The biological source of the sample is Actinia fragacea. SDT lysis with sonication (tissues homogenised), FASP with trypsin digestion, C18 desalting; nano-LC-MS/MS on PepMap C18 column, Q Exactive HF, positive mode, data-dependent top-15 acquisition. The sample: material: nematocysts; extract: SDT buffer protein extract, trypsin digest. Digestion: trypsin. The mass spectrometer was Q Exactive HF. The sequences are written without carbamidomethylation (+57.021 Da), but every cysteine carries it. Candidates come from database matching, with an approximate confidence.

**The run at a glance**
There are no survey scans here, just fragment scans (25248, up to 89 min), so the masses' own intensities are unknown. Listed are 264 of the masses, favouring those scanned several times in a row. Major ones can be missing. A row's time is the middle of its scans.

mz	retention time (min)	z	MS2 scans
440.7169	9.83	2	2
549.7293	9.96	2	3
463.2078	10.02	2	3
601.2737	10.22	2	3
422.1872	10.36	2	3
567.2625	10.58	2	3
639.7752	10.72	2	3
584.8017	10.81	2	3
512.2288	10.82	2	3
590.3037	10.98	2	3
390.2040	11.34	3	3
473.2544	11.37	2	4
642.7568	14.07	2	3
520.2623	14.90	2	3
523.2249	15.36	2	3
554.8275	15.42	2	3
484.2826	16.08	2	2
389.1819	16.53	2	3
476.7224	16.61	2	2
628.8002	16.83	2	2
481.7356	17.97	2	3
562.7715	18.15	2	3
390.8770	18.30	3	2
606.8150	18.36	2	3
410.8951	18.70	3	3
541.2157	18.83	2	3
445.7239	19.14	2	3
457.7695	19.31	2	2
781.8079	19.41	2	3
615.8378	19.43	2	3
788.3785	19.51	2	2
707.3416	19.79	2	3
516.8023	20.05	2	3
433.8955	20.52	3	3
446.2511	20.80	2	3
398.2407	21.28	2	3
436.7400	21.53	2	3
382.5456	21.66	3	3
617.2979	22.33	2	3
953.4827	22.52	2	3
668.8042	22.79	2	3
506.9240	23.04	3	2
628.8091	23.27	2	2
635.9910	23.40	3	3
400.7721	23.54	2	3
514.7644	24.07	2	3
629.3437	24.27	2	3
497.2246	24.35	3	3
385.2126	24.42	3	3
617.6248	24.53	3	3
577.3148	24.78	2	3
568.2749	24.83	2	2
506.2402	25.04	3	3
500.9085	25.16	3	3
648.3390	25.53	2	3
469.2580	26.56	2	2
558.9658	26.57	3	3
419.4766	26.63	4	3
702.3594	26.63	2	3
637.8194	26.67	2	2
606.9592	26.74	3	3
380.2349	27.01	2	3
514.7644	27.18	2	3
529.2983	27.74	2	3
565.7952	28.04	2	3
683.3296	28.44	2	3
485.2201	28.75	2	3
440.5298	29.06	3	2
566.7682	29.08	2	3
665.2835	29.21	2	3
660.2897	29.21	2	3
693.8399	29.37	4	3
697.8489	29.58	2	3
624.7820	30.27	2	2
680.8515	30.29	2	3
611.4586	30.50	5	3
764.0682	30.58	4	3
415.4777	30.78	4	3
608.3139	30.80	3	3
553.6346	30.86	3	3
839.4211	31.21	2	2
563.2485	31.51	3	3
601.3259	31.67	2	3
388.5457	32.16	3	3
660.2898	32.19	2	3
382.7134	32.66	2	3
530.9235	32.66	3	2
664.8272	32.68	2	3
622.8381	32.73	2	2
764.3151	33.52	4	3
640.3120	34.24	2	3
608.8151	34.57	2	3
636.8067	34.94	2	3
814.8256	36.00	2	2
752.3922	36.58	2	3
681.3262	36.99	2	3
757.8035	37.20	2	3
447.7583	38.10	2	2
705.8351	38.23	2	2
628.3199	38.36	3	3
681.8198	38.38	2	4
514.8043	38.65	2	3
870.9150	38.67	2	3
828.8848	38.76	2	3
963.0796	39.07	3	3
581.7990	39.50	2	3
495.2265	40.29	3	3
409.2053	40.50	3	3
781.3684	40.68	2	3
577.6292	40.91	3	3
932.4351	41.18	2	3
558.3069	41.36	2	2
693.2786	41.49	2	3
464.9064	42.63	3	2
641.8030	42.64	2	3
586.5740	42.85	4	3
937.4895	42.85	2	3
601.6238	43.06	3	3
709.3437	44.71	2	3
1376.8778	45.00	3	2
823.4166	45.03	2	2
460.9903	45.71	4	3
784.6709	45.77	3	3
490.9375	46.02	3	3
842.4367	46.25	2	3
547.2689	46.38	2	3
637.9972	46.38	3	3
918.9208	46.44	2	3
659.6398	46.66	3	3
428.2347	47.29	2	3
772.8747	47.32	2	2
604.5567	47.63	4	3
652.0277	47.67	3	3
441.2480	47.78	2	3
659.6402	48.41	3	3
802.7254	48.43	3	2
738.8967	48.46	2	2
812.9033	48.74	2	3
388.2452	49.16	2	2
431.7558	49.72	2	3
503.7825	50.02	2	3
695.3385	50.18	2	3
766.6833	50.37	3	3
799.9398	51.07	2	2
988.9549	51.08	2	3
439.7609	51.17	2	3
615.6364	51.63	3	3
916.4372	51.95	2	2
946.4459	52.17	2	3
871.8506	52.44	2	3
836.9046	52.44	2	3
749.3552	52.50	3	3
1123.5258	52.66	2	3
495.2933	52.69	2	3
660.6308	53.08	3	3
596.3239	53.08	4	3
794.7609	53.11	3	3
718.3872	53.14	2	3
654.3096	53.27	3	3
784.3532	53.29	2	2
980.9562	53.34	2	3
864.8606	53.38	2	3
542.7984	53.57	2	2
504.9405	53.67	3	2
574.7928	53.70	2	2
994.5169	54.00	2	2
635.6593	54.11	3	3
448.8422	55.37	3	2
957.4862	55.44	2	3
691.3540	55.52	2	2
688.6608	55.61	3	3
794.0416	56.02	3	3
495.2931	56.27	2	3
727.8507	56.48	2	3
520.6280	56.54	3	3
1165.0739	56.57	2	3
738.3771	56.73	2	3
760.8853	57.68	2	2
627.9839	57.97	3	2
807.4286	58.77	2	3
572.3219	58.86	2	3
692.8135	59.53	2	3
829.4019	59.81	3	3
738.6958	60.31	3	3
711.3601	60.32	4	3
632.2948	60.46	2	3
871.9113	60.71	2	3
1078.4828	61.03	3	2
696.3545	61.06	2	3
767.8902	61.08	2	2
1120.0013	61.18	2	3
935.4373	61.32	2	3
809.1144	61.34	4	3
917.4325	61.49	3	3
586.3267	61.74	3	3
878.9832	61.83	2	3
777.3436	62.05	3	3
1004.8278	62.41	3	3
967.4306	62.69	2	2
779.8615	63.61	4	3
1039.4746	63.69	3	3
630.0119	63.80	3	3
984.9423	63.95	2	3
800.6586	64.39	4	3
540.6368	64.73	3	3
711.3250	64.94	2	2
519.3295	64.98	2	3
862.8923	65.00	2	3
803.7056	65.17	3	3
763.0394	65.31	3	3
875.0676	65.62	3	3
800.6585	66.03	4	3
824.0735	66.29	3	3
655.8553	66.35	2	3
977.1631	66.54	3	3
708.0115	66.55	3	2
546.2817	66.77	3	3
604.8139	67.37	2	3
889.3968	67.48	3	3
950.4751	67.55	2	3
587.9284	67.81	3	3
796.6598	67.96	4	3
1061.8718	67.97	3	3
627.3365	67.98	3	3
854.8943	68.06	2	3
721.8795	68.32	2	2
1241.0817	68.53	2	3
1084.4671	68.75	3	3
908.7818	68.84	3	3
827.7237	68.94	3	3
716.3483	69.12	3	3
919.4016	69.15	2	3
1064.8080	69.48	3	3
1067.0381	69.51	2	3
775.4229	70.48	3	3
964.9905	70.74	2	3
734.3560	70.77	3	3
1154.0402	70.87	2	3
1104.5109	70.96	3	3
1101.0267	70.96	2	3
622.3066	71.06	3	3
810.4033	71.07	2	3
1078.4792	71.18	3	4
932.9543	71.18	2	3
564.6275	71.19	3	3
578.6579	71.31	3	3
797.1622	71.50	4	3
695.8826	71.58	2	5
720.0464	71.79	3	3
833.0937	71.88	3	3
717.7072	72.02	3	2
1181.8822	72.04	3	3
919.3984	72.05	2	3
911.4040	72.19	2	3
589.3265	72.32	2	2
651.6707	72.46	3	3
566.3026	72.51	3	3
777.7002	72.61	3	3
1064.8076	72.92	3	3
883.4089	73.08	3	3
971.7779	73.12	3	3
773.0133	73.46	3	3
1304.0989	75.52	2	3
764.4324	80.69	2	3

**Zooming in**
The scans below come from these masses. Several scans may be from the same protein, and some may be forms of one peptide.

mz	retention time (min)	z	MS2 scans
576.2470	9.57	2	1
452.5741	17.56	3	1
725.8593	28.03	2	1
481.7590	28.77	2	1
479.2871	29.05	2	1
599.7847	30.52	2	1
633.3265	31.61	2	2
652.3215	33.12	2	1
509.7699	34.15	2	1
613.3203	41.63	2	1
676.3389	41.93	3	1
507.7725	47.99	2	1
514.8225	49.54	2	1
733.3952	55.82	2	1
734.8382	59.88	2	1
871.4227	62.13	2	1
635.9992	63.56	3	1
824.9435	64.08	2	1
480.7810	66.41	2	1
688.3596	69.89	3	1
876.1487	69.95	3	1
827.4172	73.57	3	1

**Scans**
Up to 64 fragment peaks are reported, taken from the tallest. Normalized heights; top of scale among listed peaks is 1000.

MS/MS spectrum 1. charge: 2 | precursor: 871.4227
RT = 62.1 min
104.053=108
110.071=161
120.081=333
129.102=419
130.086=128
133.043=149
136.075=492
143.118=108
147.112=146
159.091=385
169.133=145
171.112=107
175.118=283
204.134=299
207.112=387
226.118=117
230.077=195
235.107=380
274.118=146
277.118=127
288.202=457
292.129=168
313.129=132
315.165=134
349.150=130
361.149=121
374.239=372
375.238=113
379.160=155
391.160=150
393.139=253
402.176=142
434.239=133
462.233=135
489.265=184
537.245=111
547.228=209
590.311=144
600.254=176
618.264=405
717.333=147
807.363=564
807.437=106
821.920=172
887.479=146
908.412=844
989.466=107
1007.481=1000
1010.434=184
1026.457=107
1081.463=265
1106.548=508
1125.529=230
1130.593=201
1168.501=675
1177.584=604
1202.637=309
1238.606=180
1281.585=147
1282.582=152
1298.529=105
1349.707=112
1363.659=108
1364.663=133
Proposed sequence: SFGSWAVVTGCTDGIGK
How sure: 0.90
Assignments:
y10: 1007.481
y9: 908.412
y12: 1177.584
y8: 807.363
y11: 1106.548
y1-H2O: 129.102
b6-H2O: 618.264
a2: 207.112
imm W: 159.091
b2: 235.107
y4: 374.239
imm F: 120.081
y2: 204.134
b5-H2O: 547.228
y5: 489.265
b3: 292.129
b4: 379.160
imm C(cam): 133.043
b7-H2O: 717.333
b3-H2O: 274.118
y1: 147.112
y6: 590.311
internal GSWA: 402.176
y13 M+1: 1364.663
y1-NH3: 130.086
b4-H2O: 361.149
internal AV-CO: 143.118
y13: 1363.659
internal AV: 171.112
y10-H2O: 989.466

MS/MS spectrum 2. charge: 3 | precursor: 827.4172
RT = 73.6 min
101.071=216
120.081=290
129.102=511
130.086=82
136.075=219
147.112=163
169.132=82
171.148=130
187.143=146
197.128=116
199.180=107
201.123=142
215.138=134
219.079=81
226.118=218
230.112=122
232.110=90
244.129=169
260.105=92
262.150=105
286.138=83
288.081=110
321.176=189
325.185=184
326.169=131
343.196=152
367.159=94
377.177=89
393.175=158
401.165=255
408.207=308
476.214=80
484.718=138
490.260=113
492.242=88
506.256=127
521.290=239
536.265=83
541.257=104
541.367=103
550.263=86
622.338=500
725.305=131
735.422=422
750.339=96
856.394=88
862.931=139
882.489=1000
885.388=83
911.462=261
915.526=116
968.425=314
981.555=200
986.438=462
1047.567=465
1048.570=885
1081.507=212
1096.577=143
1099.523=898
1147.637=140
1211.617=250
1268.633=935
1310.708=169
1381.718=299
Proposed sequence: DKPGPDSSTTIIGDDVFLTLSSSK
How sure: 0.99
Assignments:
y8: 882.489
y12: 1268.633
b11: 1099.523
y1-H2O: 129.102
y6: 622.338
b10: 986.438
y7: 735.422
b10-H2O: 968.425
y4: 408.207
y13: 1381.718
imm F: 120.081
internal IGDD: 401.165
y11: 1211.617
y5: 521.290
b2-H2O: 226.118
b11-H2O: 1081.507
y9: 981.555
y3: 321.176
b2: 244.129
y1: 147.112
internal TI-CO: 187.143
y10: 1096.577
internal LS: 201.123
b10-H2O++: 484.718
internal TI: 215.138
internal TI-H2O: 197.128
internal GDD: 288.081
b11-H2O++: 541.257
b15++: 750.339
internal PGPD: 367.159
b11++: 550.263
b9: 885.388
internal IGD: 286.138
y1-NH3: 130.086

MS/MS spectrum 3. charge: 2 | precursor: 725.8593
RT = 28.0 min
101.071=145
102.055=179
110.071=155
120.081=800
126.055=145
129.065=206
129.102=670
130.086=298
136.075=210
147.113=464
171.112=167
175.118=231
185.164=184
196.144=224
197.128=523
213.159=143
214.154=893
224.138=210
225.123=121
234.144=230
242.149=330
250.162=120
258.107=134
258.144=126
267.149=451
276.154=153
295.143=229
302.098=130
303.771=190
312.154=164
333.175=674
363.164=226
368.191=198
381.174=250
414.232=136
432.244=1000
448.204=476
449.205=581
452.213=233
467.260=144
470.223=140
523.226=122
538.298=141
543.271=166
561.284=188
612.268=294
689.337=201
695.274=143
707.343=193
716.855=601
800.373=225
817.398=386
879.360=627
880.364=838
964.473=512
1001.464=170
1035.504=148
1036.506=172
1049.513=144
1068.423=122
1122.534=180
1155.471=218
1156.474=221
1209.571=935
Proposed sequence: QLSSAFQQEPTSK
How sure: 0.99
Assignments:
y4: 432.244
y11: 1209.571
a2: 214.154
imm F: 120.081
y1-H2O: 129.102
parent-H2O++: 716.855
y8: 964.473
y1: 147.113
y7: 817.398
b2: 242.149
y1-NH3: 130.086
y2: 234.144
y7-NH3: 800.373
b2-H2O: 224.138
y6: 689.337
y5: 561.284
y10: 1122.534
imm E: 102.055
y9 M+1: 1036.506
b9-H2O: 1001.464
y5-H2O: 543.271
b3-NH3: 312.154
y9: 1035.504
a1: 101.071
b5-NH3: 470.223
y4-H2O: 414.232
internal QE: 258.107
b2-NH3: 225.123

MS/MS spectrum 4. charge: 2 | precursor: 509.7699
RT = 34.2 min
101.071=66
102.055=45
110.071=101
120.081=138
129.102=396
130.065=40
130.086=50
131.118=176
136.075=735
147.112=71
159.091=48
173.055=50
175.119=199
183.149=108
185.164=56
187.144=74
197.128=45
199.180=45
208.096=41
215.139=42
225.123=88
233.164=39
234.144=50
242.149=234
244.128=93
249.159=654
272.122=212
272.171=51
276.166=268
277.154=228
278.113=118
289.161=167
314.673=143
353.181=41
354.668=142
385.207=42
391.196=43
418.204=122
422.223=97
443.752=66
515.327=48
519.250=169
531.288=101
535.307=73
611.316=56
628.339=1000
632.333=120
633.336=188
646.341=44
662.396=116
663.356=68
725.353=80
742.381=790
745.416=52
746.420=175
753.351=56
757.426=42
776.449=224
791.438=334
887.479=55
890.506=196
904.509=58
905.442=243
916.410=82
Proposed sequence: IYNPIENR
How sure: 0.99
Assignments:
y5: 628.339
y6: 742.381
imm Y: 136.075
a2: 249.159
y7: 905.442
b2: 277.154
y1: 175.119
y2: 289.161
y5++: 314.673
y3: 418.204
internal YN: 278.113
y4: 531.288
y6-NH3: 725.353
y5-NH3: 611.316
imm E: 102.055
b3: 391.196
Likely interfering peptide: DGVILGADTR (2+, m/z 508.77): b2 173.055, b3 272.122, y2 276.166, b4 385.207, y5 519.250, y6 632.333, y7 745.416

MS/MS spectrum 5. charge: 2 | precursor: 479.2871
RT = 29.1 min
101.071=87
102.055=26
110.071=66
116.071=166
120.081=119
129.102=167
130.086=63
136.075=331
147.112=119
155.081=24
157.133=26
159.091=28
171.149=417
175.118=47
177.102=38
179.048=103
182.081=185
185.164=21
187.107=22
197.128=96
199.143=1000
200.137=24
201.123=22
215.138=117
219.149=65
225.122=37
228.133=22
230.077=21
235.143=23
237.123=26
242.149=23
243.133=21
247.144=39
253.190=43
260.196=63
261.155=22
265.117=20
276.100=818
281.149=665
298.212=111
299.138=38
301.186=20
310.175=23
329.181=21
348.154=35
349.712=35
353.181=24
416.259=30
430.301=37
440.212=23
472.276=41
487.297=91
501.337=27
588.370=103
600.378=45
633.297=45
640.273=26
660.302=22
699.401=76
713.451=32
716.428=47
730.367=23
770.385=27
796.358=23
Proposed sequence: no reliable match

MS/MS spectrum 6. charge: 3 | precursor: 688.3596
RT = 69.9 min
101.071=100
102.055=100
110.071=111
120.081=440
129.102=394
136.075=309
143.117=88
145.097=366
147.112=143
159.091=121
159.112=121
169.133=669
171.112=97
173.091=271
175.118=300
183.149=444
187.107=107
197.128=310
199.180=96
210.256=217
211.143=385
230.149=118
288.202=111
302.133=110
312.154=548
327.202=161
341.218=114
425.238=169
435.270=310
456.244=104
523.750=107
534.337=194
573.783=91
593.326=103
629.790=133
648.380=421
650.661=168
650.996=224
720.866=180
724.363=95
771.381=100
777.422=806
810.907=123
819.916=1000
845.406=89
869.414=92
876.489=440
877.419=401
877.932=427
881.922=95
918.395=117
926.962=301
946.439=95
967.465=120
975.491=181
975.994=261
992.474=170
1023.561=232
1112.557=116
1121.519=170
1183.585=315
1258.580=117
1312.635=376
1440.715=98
Proposed sequence: LPVDPTKECFVENVFLR
How sure: 0.99
Assignments:
y13++: 819.916
y6: 777.422
internal PV-CO: 169.133
internal PVD: 312.154
a2: 183.149
y7: 876.489
imm F: 120.081
y5: 648.380
b2: 211.143
y10: 1312.635
y9: 1183.585
internal PV: 197.128
y3: 435.270
y15++: 926.962
y1: 175.118
y16++ M+1: 975.994
y8: 1023.561
y16+++ M+1: 650.996
y4: 534.337
y16++: 975.491
y11++: 720.866
b4: 425.238
y16+++: 650.661
internal PTK: 327.202
y13-H2O++: 810.907
internal TK: 230.149
y2: 288.202
internal PTKE: 456.244
imm E: 102.055
y11: 1440.715

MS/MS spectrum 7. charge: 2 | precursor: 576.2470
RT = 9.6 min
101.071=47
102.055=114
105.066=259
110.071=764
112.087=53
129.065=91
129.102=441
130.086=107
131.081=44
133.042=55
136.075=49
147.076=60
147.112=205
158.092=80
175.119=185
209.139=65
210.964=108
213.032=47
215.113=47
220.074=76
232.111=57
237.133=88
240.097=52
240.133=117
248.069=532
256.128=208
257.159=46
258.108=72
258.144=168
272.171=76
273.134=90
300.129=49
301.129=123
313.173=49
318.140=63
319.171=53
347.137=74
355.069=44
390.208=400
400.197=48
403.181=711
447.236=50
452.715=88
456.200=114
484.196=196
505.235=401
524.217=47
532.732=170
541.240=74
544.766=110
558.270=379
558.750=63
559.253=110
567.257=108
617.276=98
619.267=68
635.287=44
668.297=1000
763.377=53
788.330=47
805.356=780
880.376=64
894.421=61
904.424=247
Proposed sequence: SCVHYDASGR
How sure: 0.99
Assignments:
y6: 668.297
y7: 805.356
imm H: 110.071
y7++: 403.181
b2: 248.069
y5: 505.235
y4: 390.208
y8: 904.424
b4: 484.196
y1: 175.119
y9++: 532.732
internal HY: 301.129
a4: 456.200
internal HY-CO: 273.134
internal VH: 237.133
y8++: 452.715
y1-NH3: 158.092
a2: 220.074
b3: 347.137
internal VH-CO: 209.139
imm C(cam): 133.042
imm R-NH3: 112.087
y3: 319.171
imm Y: 136.075
internal VHY: 400.197
y9-NH3++: 524.217
y7-NH3: 788.330
y2-NH3: 215.113

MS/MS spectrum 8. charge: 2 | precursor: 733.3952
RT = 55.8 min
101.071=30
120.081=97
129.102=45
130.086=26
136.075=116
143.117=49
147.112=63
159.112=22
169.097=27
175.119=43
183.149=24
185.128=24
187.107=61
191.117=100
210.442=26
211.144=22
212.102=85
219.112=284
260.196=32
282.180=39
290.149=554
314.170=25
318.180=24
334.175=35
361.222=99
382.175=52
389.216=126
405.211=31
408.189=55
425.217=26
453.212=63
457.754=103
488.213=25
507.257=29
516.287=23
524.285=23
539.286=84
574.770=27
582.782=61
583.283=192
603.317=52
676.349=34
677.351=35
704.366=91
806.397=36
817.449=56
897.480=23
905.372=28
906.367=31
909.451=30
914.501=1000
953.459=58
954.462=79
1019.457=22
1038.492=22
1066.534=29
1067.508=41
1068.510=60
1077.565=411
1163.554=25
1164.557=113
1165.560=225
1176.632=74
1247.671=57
Proposed sequence: AFAVYPLTSNVAGR
How sure: 0.99
Assignments:
y9: 914.501
b3: 290.149
y10: 1077.565
b2: 219.112
b4: 389.216
imm Y: 136.075
y9++: 457.754
a2: 191.117
a4: 361.222
imm F: 120.081
y7: 704.366
y10++: 539.286
y11: 1176.632
y12: 1247.671
y8: 817.449
y6: 603.317
y1: 175.119
internal AVY: 334.175
internal FAV: 318.180
internal PL-CO: 183.149
y5: 516.287
y9-NH3: 897.480
internal PL: 211.144

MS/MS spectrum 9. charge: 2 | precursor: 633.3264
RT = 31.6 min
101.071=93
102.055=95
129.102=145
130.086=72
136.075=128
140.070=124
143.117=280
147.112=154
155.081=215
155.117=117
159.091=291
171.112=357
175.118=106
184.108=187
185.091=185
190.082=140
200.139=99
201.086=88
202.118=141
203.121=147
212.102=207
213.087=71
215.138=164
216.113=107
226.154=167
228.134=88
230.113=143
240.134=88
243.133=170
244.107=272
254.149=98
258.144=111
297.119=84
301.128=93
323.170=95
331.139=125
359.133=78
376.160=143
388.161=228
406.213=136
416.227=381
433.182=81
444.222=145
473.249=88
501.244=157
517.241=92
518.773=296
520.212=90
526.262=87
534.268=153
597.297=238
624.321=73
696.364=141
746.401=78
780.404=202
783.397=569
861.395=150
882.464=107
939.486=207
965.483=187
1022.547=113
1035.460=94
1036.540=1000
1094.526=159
Proposed sequence: QTPGVSVASYTR
How sure: 0.99
Assignments:
y10: 1036.540
y7: 783.397
y10++: 518.773
y5: 597.297
b2-H2O: 212.102
y9: 939.486
b2: 230.113
a2: 202.118
y6: 696.364
imm Y: 136.075
internal SVA: 258.144
y8: 882.464
y1: 175.118
internal PGV: 254.149
a1: 101.071
internal SVA-H2O: 240.134
y4: 526.262
parent-H2O++: 624.321
b2-NH3: 213.087

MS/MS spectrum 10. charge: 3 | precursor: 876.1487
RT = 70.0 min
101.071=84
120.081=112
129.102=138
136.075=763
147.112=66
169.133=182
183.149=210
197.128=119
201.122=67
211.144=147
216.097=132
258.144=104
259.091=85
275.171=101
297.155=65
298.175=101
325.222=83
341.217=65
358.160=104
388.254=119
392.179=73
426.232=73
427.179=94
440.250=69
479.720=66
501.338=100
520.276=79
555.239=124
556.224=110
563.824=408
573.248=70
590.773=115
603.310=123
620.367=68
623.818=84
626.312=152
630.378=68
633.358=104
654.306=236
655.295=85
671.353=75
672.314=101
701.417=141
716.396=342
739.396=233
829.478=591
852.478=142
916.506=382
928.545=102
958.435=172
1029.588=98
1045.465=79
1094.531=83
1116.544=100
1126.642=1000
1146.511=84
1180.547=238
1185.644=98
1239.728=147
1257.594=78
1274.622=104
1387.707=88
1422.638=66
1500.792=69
Proposed sequence: QSVEEVPVKDYILPLSQAEILQK
How sure: 0.99
Assignments:
y10: 1126.642
imm Y: 136.075
y7: 829.478
y10++: 563.824
y8: 916.506
internal PVKDYI: 716.396
b6-H2O: 654.306
internal LP-CO: 183.149
internal VP-CO: 169.133
internal PLSQAE: 626.312
internal LP: 211.144
y11: 1239.728
y6: 701.417
y1-H2O: 129.102
b2: 216.097
b5-H2O: 555.239
internal PVKDY: 603.310
internal VP: 197.128
y3: 388.254
b5-NH3: 556.224
y2-NH3: 258.144
internal VEE: 358.160
b11: 1274.622
internal PLS: 298.175
b6: 672.314
y2: 275.171
y4: 501.338
y9: 1029.588
b4-NH3: 427.179
b12: 1387.707
b6-NH3: 655.295
internal EE: 259.091
a1: 101.071
b10-NH3: 1094.531
internal PVK: 325.222
internal KDYI: 520.276
b11-NH3: 1257.594
internal PLSQ: 426.232
internal DYI: 392.179
b5: 573.248
internal PVKD: 440.250
b13: 1500.792
y5: 630.378
y11++: 620.367
internal LS: 201.122
y1: 147.112
b3-H2O: 297.155

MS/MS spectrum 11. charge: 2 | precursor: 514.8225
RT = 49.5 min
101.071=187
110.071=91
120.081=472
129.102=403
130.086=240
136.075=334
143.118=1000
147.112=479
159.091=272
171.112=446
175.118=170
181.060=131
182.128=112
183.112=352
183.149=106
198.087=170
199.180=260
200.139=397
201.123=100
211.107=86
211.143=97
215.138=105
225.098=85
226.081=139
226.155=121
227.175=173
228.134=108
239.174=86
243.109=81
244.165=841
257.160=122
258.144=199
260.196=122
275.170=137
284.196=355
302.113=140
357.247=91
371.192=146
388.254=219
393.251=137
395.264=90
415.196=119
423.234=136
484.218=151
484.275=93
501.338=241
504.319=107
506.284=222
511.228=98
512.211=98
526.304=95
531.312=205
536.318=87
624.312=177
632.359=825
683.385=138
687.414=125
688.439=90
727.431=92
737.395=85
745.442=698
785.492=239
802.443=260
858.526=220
Proposed sequence: GLILTSSLPK
How sure: 0.99
Assignments:
a2: 143.118
y2: 244.165
y6: 632.359
y7: 745.442
y1: 147.112
b2: 171.112
y1-H2O: 129.102
b3: 284.196
internal SL-H2O: 183.112
internal LI-CO: 199.180
y1-NH3: 130.086
y8: 858.526
y5: 531.312
internal LI: 227.175
y2-H2O: 226.155
internal LP-CO: 183.149
internal LT: 215.138
internal SL: 201.123
internal LP: 211.143
y7-H2O: 727.431
y3: 357.247

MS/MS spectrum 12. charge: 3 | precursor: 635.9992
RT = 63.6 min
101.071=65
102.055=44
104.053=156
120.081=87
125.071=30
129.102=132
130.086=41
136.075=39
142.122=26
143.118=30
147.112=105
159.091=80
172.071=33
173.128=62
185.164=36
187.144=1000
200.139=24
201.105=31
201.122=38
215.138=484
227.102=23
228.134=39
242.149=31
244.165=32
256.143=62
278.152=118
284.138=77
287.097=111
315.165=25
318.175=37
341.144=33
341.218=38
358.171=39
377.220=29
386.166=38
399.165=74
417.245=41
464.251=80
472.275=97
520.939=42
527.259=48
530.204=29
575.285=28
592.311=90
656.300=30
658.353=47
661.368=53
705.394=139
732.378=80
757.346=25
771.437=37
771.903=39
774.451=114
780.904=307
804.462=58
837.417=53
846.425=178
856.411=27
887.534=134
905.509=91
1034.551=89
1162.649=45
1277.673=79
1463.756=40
Proposed sequence: TIMPWDKETVIQSVMK
How sure: 0.99
Assignments:
a2: 187.144
b2: 215.138
y13++: 780.904
y14++: 846.425
imm M: 104.053
y6: 705.394
y1-H2O: 129.102
y2: 278.152
y1: 147.112
y8: 905.509
y5: 592.311
y9: 1034.551
imm W: 159.091
y4: 464.251
y12++: 732.378
y11: 1277.673
internal PW: 284.138
internal PWD: 399.165
imm Q: 101.071
internal PW-CO: 256.143
internal TV-CO: 173.128
y7: 804.462
y14-H2O++: 837.417
internal PWDK: 527.259
y10: 1162.649
imm E: 102.055
y13+++: 520.939
y1-NH3: 130.086
y12: 1463.756
y13-H2O++: 771.903
internal VIQ: 341.218
internal TV: 201.122
internal IQ: 242.149
internal PWDKE: 656.300
y3: 377.220
internal MPWD: 530.204
y5-NH3: 575.285
internal PWDKET: 757.346
internal QSV: 315.165
Likely interfering peptide: GNDVIIMLVGNK (2+, m/z 636.85): b2 172.071, b3 287.097, y3 318.175, b4 386.166, y4 417.245, y6 661.368, y7 774.451, y8 887.534

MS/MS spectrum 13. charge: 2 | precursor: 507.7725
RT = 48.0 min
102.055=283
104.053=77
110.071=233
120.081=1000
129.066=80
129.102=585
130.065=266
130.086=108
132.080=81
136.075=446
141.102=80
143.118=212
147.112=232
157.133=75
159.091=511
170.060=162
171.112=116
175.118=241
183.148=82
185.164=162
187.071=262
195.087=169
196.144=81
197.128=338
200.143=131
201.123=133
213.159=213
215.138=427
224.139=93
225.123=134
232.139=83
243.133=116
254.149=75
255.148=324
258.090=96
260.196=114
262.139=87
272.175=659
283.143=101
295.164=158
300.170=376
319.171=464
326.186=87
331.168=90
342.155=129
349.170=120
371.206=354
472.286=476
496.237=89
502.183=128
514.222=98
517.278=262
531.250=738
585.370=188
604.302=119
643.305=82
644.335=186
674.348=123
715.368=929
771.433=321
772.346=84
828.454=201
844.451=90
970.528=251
Proposed sequence: WLAIPDSGR
How sure: 0.99
Assignments:
y7: 715.368
y5: 531.250
a2: 272.175
imm W: 159.091
y3: 319.171
b2: 300.170
b3: 371.206
y1: 175.118
y8: 828.454
y6: 644.335
y5-NH3: 514.222
y2: 232.139
Likely interfering peptide: EIEFFSDK (2+, m/z 507.74): y1 147.112, b2 243.133, y2 262.139, y3 349.170, y4 496.237, y5 643.305, y6 772.346

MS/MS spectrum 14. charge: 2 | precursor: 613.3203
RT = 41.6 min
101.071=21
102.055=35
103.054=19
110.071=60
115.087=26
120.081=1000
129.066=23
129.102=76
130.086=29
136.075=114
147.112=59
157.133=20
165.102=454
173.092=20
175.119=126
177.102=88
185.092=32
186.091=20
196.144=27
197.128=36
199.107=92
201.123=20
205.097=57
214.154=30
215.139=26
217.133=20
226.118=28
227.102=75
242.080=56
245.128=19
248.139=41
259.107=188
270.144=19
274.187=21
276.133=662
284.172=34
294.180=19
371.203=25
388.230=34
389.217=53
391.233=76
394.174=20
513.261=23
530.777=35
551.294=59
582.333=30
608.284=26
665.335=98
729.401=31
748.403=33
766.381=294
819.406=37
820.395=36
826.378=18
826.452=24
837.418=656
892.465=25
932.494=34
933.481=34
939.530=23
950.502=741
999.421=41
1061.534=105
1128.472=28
Proposed sequence: FQIATNYNVR
How sure: 0.99
Assignments:
imm F: 120.081
y8: 950.502
b2: 276.133
y7: 837.418
y6: 766.381
b2-NH3: 259.107
y1: 175.119
imm Y: 136.075
y9-NH3: 1061.534
y5: 665.335
y4: 551.294
b3: 389.217
a2: 248.139
y7-H2O: 819.406
b7-H2O: 820.395
y9-H2O++: 530.777
y3: 388.230
y8-NH3: 933.481
y8-H2O: 932.494
b3-H2O: 371.203
imm Q: 101.071
y2: 274.187
internal AT: 173.092

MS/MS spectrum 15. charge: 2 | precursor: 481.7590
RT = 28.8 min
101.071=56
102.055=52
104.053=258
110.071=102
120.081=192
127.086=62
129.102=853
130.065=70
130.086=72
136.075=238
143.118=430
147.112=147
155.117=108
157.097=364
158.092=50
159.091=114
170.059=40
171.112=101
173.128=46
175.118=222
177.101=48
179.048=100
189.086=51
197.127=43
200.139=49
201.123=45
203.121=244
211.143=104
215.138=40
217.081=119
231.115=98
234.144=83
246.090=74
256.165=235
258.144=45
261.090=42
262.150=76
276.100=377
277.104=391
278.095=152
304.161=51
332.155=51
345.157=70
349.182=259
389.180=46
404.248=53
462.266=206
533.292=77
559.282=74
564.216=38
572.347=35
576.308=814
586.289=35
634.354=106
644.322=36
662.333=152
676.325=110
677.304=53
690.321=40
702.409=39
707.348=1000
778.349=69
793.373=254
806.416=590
Proposed sequence: GVVMNISSR
How sure: 0.99
Assignments:
y6: 707.348
a2: 129.102
y5: 576.308
y7: 806.416
b2: 157.097
y3: 349.182
imm M: 104.053
internal VM-CO: 203.121
b3: 256.165
y1: 175.118
y4: 462.266
internal VM: 231.115
y2: 262.150
internal MN: 246.090
y5-NH3: 559.282
internal VMN: 345.157
y3-NH3: 332.155
y1-NH3: 158.092
internal IS-CO: 173.128
internal IS: 201.123
y6-NH3: 690.321

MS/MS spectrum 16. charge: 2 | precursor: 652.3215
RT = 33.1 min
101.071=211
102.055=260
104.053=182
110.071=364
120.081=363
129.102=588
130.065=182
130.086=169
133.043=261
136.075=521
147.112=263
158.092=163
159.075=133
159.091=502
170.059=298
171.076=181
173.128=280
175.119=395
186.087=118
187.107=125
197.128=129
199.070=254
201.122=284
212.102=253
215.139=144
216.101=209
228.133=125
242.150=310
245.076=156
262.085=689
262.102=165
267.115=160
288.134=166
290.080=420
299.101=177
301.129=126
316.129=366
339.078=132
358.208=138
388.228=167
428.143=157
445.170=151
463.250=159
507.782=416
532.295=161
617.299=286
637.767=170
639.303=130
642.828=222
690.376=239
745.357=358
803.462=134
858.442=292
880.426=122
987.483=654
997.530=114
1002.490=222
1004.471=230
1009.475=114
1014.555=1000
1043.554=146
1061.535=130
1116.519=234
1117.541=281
Proposed sequence: CEPNLNLASASK
How sure: 0.90
Assignments:
y10: 1014.555
a2: 262.085
y1-H2O: 129.102
b2: 290.080
y10++: 507.782
y1: 147.112
a1: 133.043
imm E: 102.055
y7: 690.376
y1-NH3: 130.086
y5: 463.250
y8: 803.462
y10-NH3: 997.530
Likely interfering peptide: WEELQNDVNR (2+, m/z 651.81): y1 175.119, b2 316.129, y3 388.228, b3 445.170, y5 617.299, y6 745.357, y7 858.442, y8 987.483, y9 1116.519

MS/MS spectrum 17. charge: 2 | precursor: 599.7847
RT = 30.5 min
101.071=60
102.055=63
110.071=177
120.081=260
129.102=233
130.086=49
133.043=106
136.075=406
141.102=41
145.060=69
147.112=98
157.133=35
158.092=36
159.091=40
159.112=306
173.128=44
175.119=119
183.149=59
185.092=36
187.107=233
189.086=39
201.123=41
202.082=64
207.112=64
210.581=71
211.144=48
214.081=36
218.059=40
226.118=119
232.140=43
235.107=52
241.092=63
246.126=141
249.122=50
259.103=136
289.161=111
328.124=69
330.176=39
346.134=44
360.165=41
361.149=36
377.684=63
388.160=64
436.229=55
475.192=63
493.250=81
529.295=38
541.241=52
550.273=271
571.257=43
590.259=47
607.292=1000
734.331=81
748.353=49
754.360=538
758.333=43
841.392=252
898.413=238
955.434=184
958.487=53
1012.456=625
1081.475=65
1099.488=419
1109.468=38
Proposed sequence: VSGGGSFGGGFGGR
How sure: 0.99
Assignments:
y7: 607.292
y12: 1012.456
y8: 754.360
y13: 1099.488
a2: 159.112
y6: 550.273
imm F: 120.081
y9: 841.392
y10: 898.413
b2: 187.107
y11: 955.434
internal SGGG: 259.103
b3-H2O: 226.118
y1: 175.119
y3: 289.161
y5: 493.250
internal SG: 145.060
y13-H2O: 1081.475
internal SF-CO: 207.112
internal SGG: 202.082
y8++: 377.684
y4: 436.229
internal SF: 235.107
y13-H2O++: 541.241
y2: 232.140
y1-NH3: 158.092

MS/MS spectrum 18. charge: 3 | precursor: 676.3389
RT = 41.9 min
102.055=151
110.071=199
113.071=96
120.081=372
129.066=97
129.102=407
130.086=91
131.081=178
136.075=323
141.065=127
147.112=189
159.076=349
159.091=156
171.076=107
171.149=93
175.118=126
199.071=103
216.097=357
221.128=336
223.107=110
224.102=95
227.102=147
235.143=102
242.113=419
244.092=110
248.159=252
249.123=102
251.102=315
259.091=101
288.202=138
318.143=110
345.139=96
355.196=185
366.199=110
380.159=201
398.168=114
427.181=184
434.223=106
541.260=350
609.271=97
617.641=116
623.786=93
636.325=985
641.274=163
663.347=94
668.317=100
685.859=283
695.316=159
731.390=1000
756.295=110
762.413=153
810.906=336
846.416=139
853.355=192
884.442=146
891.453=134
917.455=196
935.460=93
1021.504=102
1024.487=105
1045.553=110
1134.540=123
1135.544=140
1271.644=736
Proposed sequence: ASTFSYVPEKADPSLGETK
How sure: 0.99
Assignments:
y7: 731.390
y12++: 636.325
y12: 1271.644
b3-H2O: 242.113
y1-H2O: 129.102
imm F: 120.081
internal PEKAD: 541.260
b2: 159.076
internal TF-CO: 221.128
y15++: 810.906
imm Y: 136.075
internal SY: 251.102
y13++: 685.859
y2: 248.159
internal FSY-H2O: 380.159
y9: 917.455
y1: 147.112
internal PEK: 355.196
a2: 131.081
imm E: 102.055
internal PE: 227.102
y16++: 884.442
y8: 846.416
b2-H2O: 141.065
internal FSY: 398.168
y7++: 366.199
y10: 1045.553
internal SY-CO: 223.107
y4: 434.223
internal TF: 249.123
y1-NH3: 130.086

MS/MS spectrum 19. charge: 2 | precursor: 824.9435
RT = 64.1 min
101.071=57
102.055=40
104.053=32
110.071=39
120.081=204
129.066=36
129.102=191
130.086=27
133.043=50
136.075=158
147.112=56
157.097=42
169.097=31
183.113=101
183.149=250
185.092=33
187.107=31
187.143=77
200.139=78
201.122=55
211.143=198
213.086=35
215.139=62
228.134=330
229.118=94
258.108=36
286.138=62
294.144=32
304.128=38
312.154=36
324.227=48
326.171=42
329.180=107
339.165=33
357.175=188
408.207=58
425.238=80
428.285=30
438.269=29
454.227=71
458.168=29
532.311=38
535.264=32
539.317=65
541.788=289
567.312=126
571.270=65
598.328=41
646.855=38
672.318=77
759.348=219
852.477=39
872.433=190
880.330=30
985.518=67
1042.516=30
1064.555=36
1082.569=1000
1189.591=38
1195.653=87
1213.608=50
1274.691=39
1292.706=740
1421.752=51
Proposed sequence: AGVEPLPLLSTYSSSK
How sure: 0.99
Assignments:
y10: 1082.569
y12: 1292.706
b3: 228.134
y10++: 541.788
internal PL-CO: 183.149
y7: 759.348
internal PL: 211.143
y1-H2O: 129.102
y8: 872.433
b4: 357.175
imm Y: 136.075
b6: 567.312
a4: 329.180
internal LS-H2O: 183.113
internal VE: 229.118
y11: 1195.653
a3: 200.139
y6: 672.318
b5: 454.227
y9: 985.518
y5: 571.270
a6: 539.317
internal GVE: 286.138
y4: 408.207
a2: 101.071
y1: 147.112
internal LS: 201.122
y13: 1421.752
internal LPL: 324.227
internal VEP: 326.171
internal GV: 157.097
y11++: 598.328
imm E: 102.055
y12-H2O: 1274.691
y12++: 646.855
b2: 129.066
y10-H2O: 1064.555
b4-H2O: 339.165
y1-NH3: 130.086

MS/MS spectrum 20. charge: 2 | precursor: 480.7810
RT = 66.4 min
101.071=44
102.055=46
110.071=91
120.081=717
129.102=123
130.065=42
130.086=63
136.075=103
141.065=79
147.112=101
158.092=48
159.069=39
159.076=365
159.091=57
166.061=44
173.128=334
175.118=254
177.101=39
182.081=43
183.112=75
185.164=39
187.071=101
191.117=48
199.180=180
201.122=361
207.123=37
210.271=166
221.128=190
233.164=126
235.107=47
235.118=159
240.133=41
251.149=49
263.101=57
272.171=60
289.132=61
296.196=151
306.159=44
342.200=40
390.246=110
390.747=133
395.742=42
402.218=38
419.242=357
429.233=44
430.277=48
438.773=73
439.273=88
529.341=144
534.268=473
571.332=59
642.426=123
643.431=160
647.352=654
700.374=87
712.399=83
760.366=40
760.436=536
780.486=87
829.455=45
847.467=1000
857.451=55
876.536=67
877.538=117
Proposed sequence: ISIIDIMR
How sure: 0.99
Assignments:
y7: 847.467
y5: 647.352
y6: 760.436
y4: 534.268
b2: 201.122
y3: 419.242
a2: 173.128
y1: 175.118
b3-H2O: 296.196
b2-H2O: 183.112
y2-NH3: 289.132
y1-NH3: 158.092
y7-H2O: 829.455
internal SIID: 429.233
y2: 306.159
internal IID: 342.200
y3-NH3: 402.218
Likely interfering peptide: DAFDIPHLVVVGR (3+, m/z 479.93): b2 187.071, y4 430.277, y5 529.341, y6 642.426, y8 876.536

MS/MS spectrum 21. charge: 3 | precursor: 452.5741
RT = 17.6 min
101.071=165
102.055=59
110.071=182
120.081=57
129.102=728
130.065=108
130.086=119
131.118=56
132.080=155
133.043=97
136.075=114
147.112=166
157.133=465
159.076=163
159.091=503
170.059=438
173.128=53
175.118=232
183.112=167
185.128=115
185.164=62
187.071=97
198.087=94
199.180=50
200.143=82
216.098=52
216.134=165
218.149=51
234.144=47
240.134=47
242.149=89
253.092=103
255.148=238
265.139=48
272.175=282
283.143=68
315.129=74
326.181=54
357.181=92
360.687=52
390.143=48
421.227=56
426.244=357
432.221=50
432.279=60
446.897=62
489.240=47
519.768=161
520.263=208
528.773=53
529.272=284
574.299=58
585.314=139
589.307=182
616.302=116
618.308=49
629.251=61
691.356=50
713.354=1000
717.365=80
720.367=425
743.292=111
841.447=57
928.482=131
Proposed sequence: not identified

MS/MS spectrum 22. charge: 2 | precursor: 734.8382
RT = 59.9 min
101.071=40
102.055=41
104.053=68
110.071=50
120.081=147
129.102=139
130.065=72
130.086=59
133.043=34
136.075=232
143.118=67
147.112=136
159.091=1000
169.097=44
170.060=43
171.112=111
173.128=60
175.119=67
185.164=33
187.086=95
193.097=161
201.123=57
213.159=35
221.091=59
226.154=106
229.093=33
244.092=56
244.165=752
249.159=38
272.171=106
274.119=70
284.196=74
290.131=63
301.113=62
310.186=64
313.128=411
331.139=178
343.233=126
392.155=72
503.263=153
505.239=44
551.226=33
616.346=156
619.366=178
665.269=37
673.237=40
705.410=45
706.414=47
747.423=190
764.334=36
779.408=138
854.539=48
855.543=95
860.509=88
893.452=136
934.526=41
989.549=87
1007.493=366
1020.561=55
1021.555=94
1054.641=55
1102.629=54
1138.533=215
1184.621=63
Proposed sequence: GSWMNNYLCVPK
How sure: 0.99
Assignments:
imm W: 159.091
y2: 244.165
b3-H2O: 313.128
y8: 1007.493
imm Y: 136.075
y9: 1138.533
b3: 331.139
y5: 616.346
y4: 503.263
y1-H2O: 129.102
y6: 779.408
y7: 893.452
y1: 147.112
y3: 343.233
y2-H2O: 226.154
internal NNY: 392.155
internal SW: 274.119
imm M: 104.053
y1-NH3: 130.086
internal NNYL: 505.239
b6-NH3: 673.237
imm C(cam): 133.043
internal NN: 229.093
internal NYLC: 551.226
Likely interfering peptide: GYTDCCQTLIELGAPLHPR (3+, m/z 734.36): y1 175.119, b2 221.091, y2 272.171, y5 619.366, y7 747.423, y8 860.509, y9 989.549, y10 1102.629

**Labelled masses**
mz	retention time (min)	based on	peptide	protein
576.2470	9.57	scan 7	SCVHYDASGR	THO complex subunit 4-like (A0A6P8I7P6)
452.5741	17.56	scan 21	unlabelled	-
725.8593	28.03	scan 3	QLSSAFQQEPTSK	Syntaxin-8-like isoform X1 (A0A6P8J6R0)
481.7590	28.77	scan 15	GVVMNISSR	Very-long-chain 3-oxoacyl-CoA reductase-B-like (A0A6P8I5V7)
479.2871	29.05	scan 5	unlabelled	-
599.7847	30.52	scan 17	VSGGGSFGGGFGGR	THO complex subunit 4-like (A0A6P8I7P6)
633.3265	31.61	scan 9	QTPGVSVASYTR	Integrin alpha-6-like isoform X1 (A0A6P8IBG7)
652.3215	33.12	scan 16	CEPNLNLASASK	Integrin alpha-6-like isoform X1 (A0A6P8IBG7)
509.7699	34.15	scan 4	IYNPIENR	Metalloendopeptidase (A0A6P8J4F4)
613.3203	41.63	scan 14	FQIATNYNVR	Uncharacterized protein LOC116290593 (A0A6P8HET6)
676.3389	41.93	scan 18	ASTFSYVPEKADPSLGETK	2-oxoisovalerate dehydrogenase subunit beta, mitochondrial (A0A6P8HDI8)
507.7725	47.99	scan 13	WLAIPDSGR	Enoyl-CoA delta isomerase 1, mitochondrial (A0A6P8HPA0)
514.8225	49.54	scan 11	GLILTSSLPK	Enoyl-CoA delta isomerase 1, mitochondrial (A0A6P8HPA0)
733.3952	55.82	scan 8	AFAVYPLTSNVAGR	Uncharacterized protein LOC116290593 (A0A6P8HET6)
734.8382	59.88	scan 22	GSWMNNYLCVPK	Metalloendopeptidase (A0A6P8J4F4)
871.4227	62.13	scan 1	SFGSWAVVTGCTDGIGK	Very-long-chain 3-oxoacyl-CoA reductase-B-like (A0A6P8I5V7)
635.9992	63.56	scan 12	TIMPWDKETVIQSVMK	2-oxoisovalerate dehydrogenase subunit beta, mitochondrial (A0A6P8HDI8)
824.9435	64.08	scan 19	AGVEPLPLLSTYSSSK	Very-long-chain 3-oxoacyl-CoA reductase-B-like (A0A6P8I5V7)
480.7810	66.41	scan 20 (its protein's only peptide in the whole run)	ISIIDIMR	Uncharacterized protein LOC116303554 (A0A6P8IQ10) (rests on one peptide)
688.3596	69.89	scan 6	LPVDPTKECFVENVFLR	Integrin alpha-6-like isoform X1 (A0A6P8IBG7)
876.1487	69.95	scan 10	QSVEEVPVKDYILPLSQAEILQK	2-oxoisovalerate dehydrogenase subunit beta, mitochondrial (A0A6P8HDI8)
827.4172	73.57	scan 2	DKPGPDSSTTIIGDDVFLTLSSSK	Eukaryotic translation initiation factor 3 subunit G (A0A6P8IFV1)

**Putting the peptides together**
- Scans 1, 15 and 19: 3 peptides of Very-long-chain 3-oxoacyl-CoA reductase-B-like (LOC116298883, A0A6P8I5V7, Actinia tenebrosa). These scans cover residues 46-62 and 178-202 of its 312 residues.
- Scans 4 and 22: 2 peptides of Metalloendopeptidase (LOC116308605, A0A6P8J4F4, Actinia tenebrosa). These scans cover residues 487-494 and 498-509 of its 553 residues.
- Scans 6, 9 and 16: 3 peptides of Integrin alpha-6-like isoform X1 (LOC116297962, A0A6P8IBG7, Actinia tenebrosa). These scans cover residues 199-210, 585-601 and 663-674 of its 1100 residues.
- Scans 7 and 17: 2 peptides of THO complex subunit 4-like (LOC116299518, A0A6P8I7P6, Actinia tenebrosa). These scans cover residues 124-133 and 177-190 of its 255 residues.
- Scans 8 and 14: 2 peptides of Uncharacterized protein LOC116290593 (LOC116290593, A0A6P8HET6, Actinia tenebrosa). These scans cover residues 2122-2131 and 2188-2201 of its 2534 residues.
- Scans 10, 12 and 18: 3 peptides of 2-oxoisovalerate dehydrogenase subunit beta, mitochondrial (LOC116290261, A0A6P8HDI8, Actinia tenebrosa). These scans cover residues 42-60, 237-259 and 297-312 of its 383 residues.
- Scans 11 and 13: 2 peptides of Enoyl-CoA delta isomerase 1, mitochondrial (LOC116291457, A0A6P8HPA0, Actinia tenebrosa). These scans cover residues 81-90 and 230-238 of its 290 residues.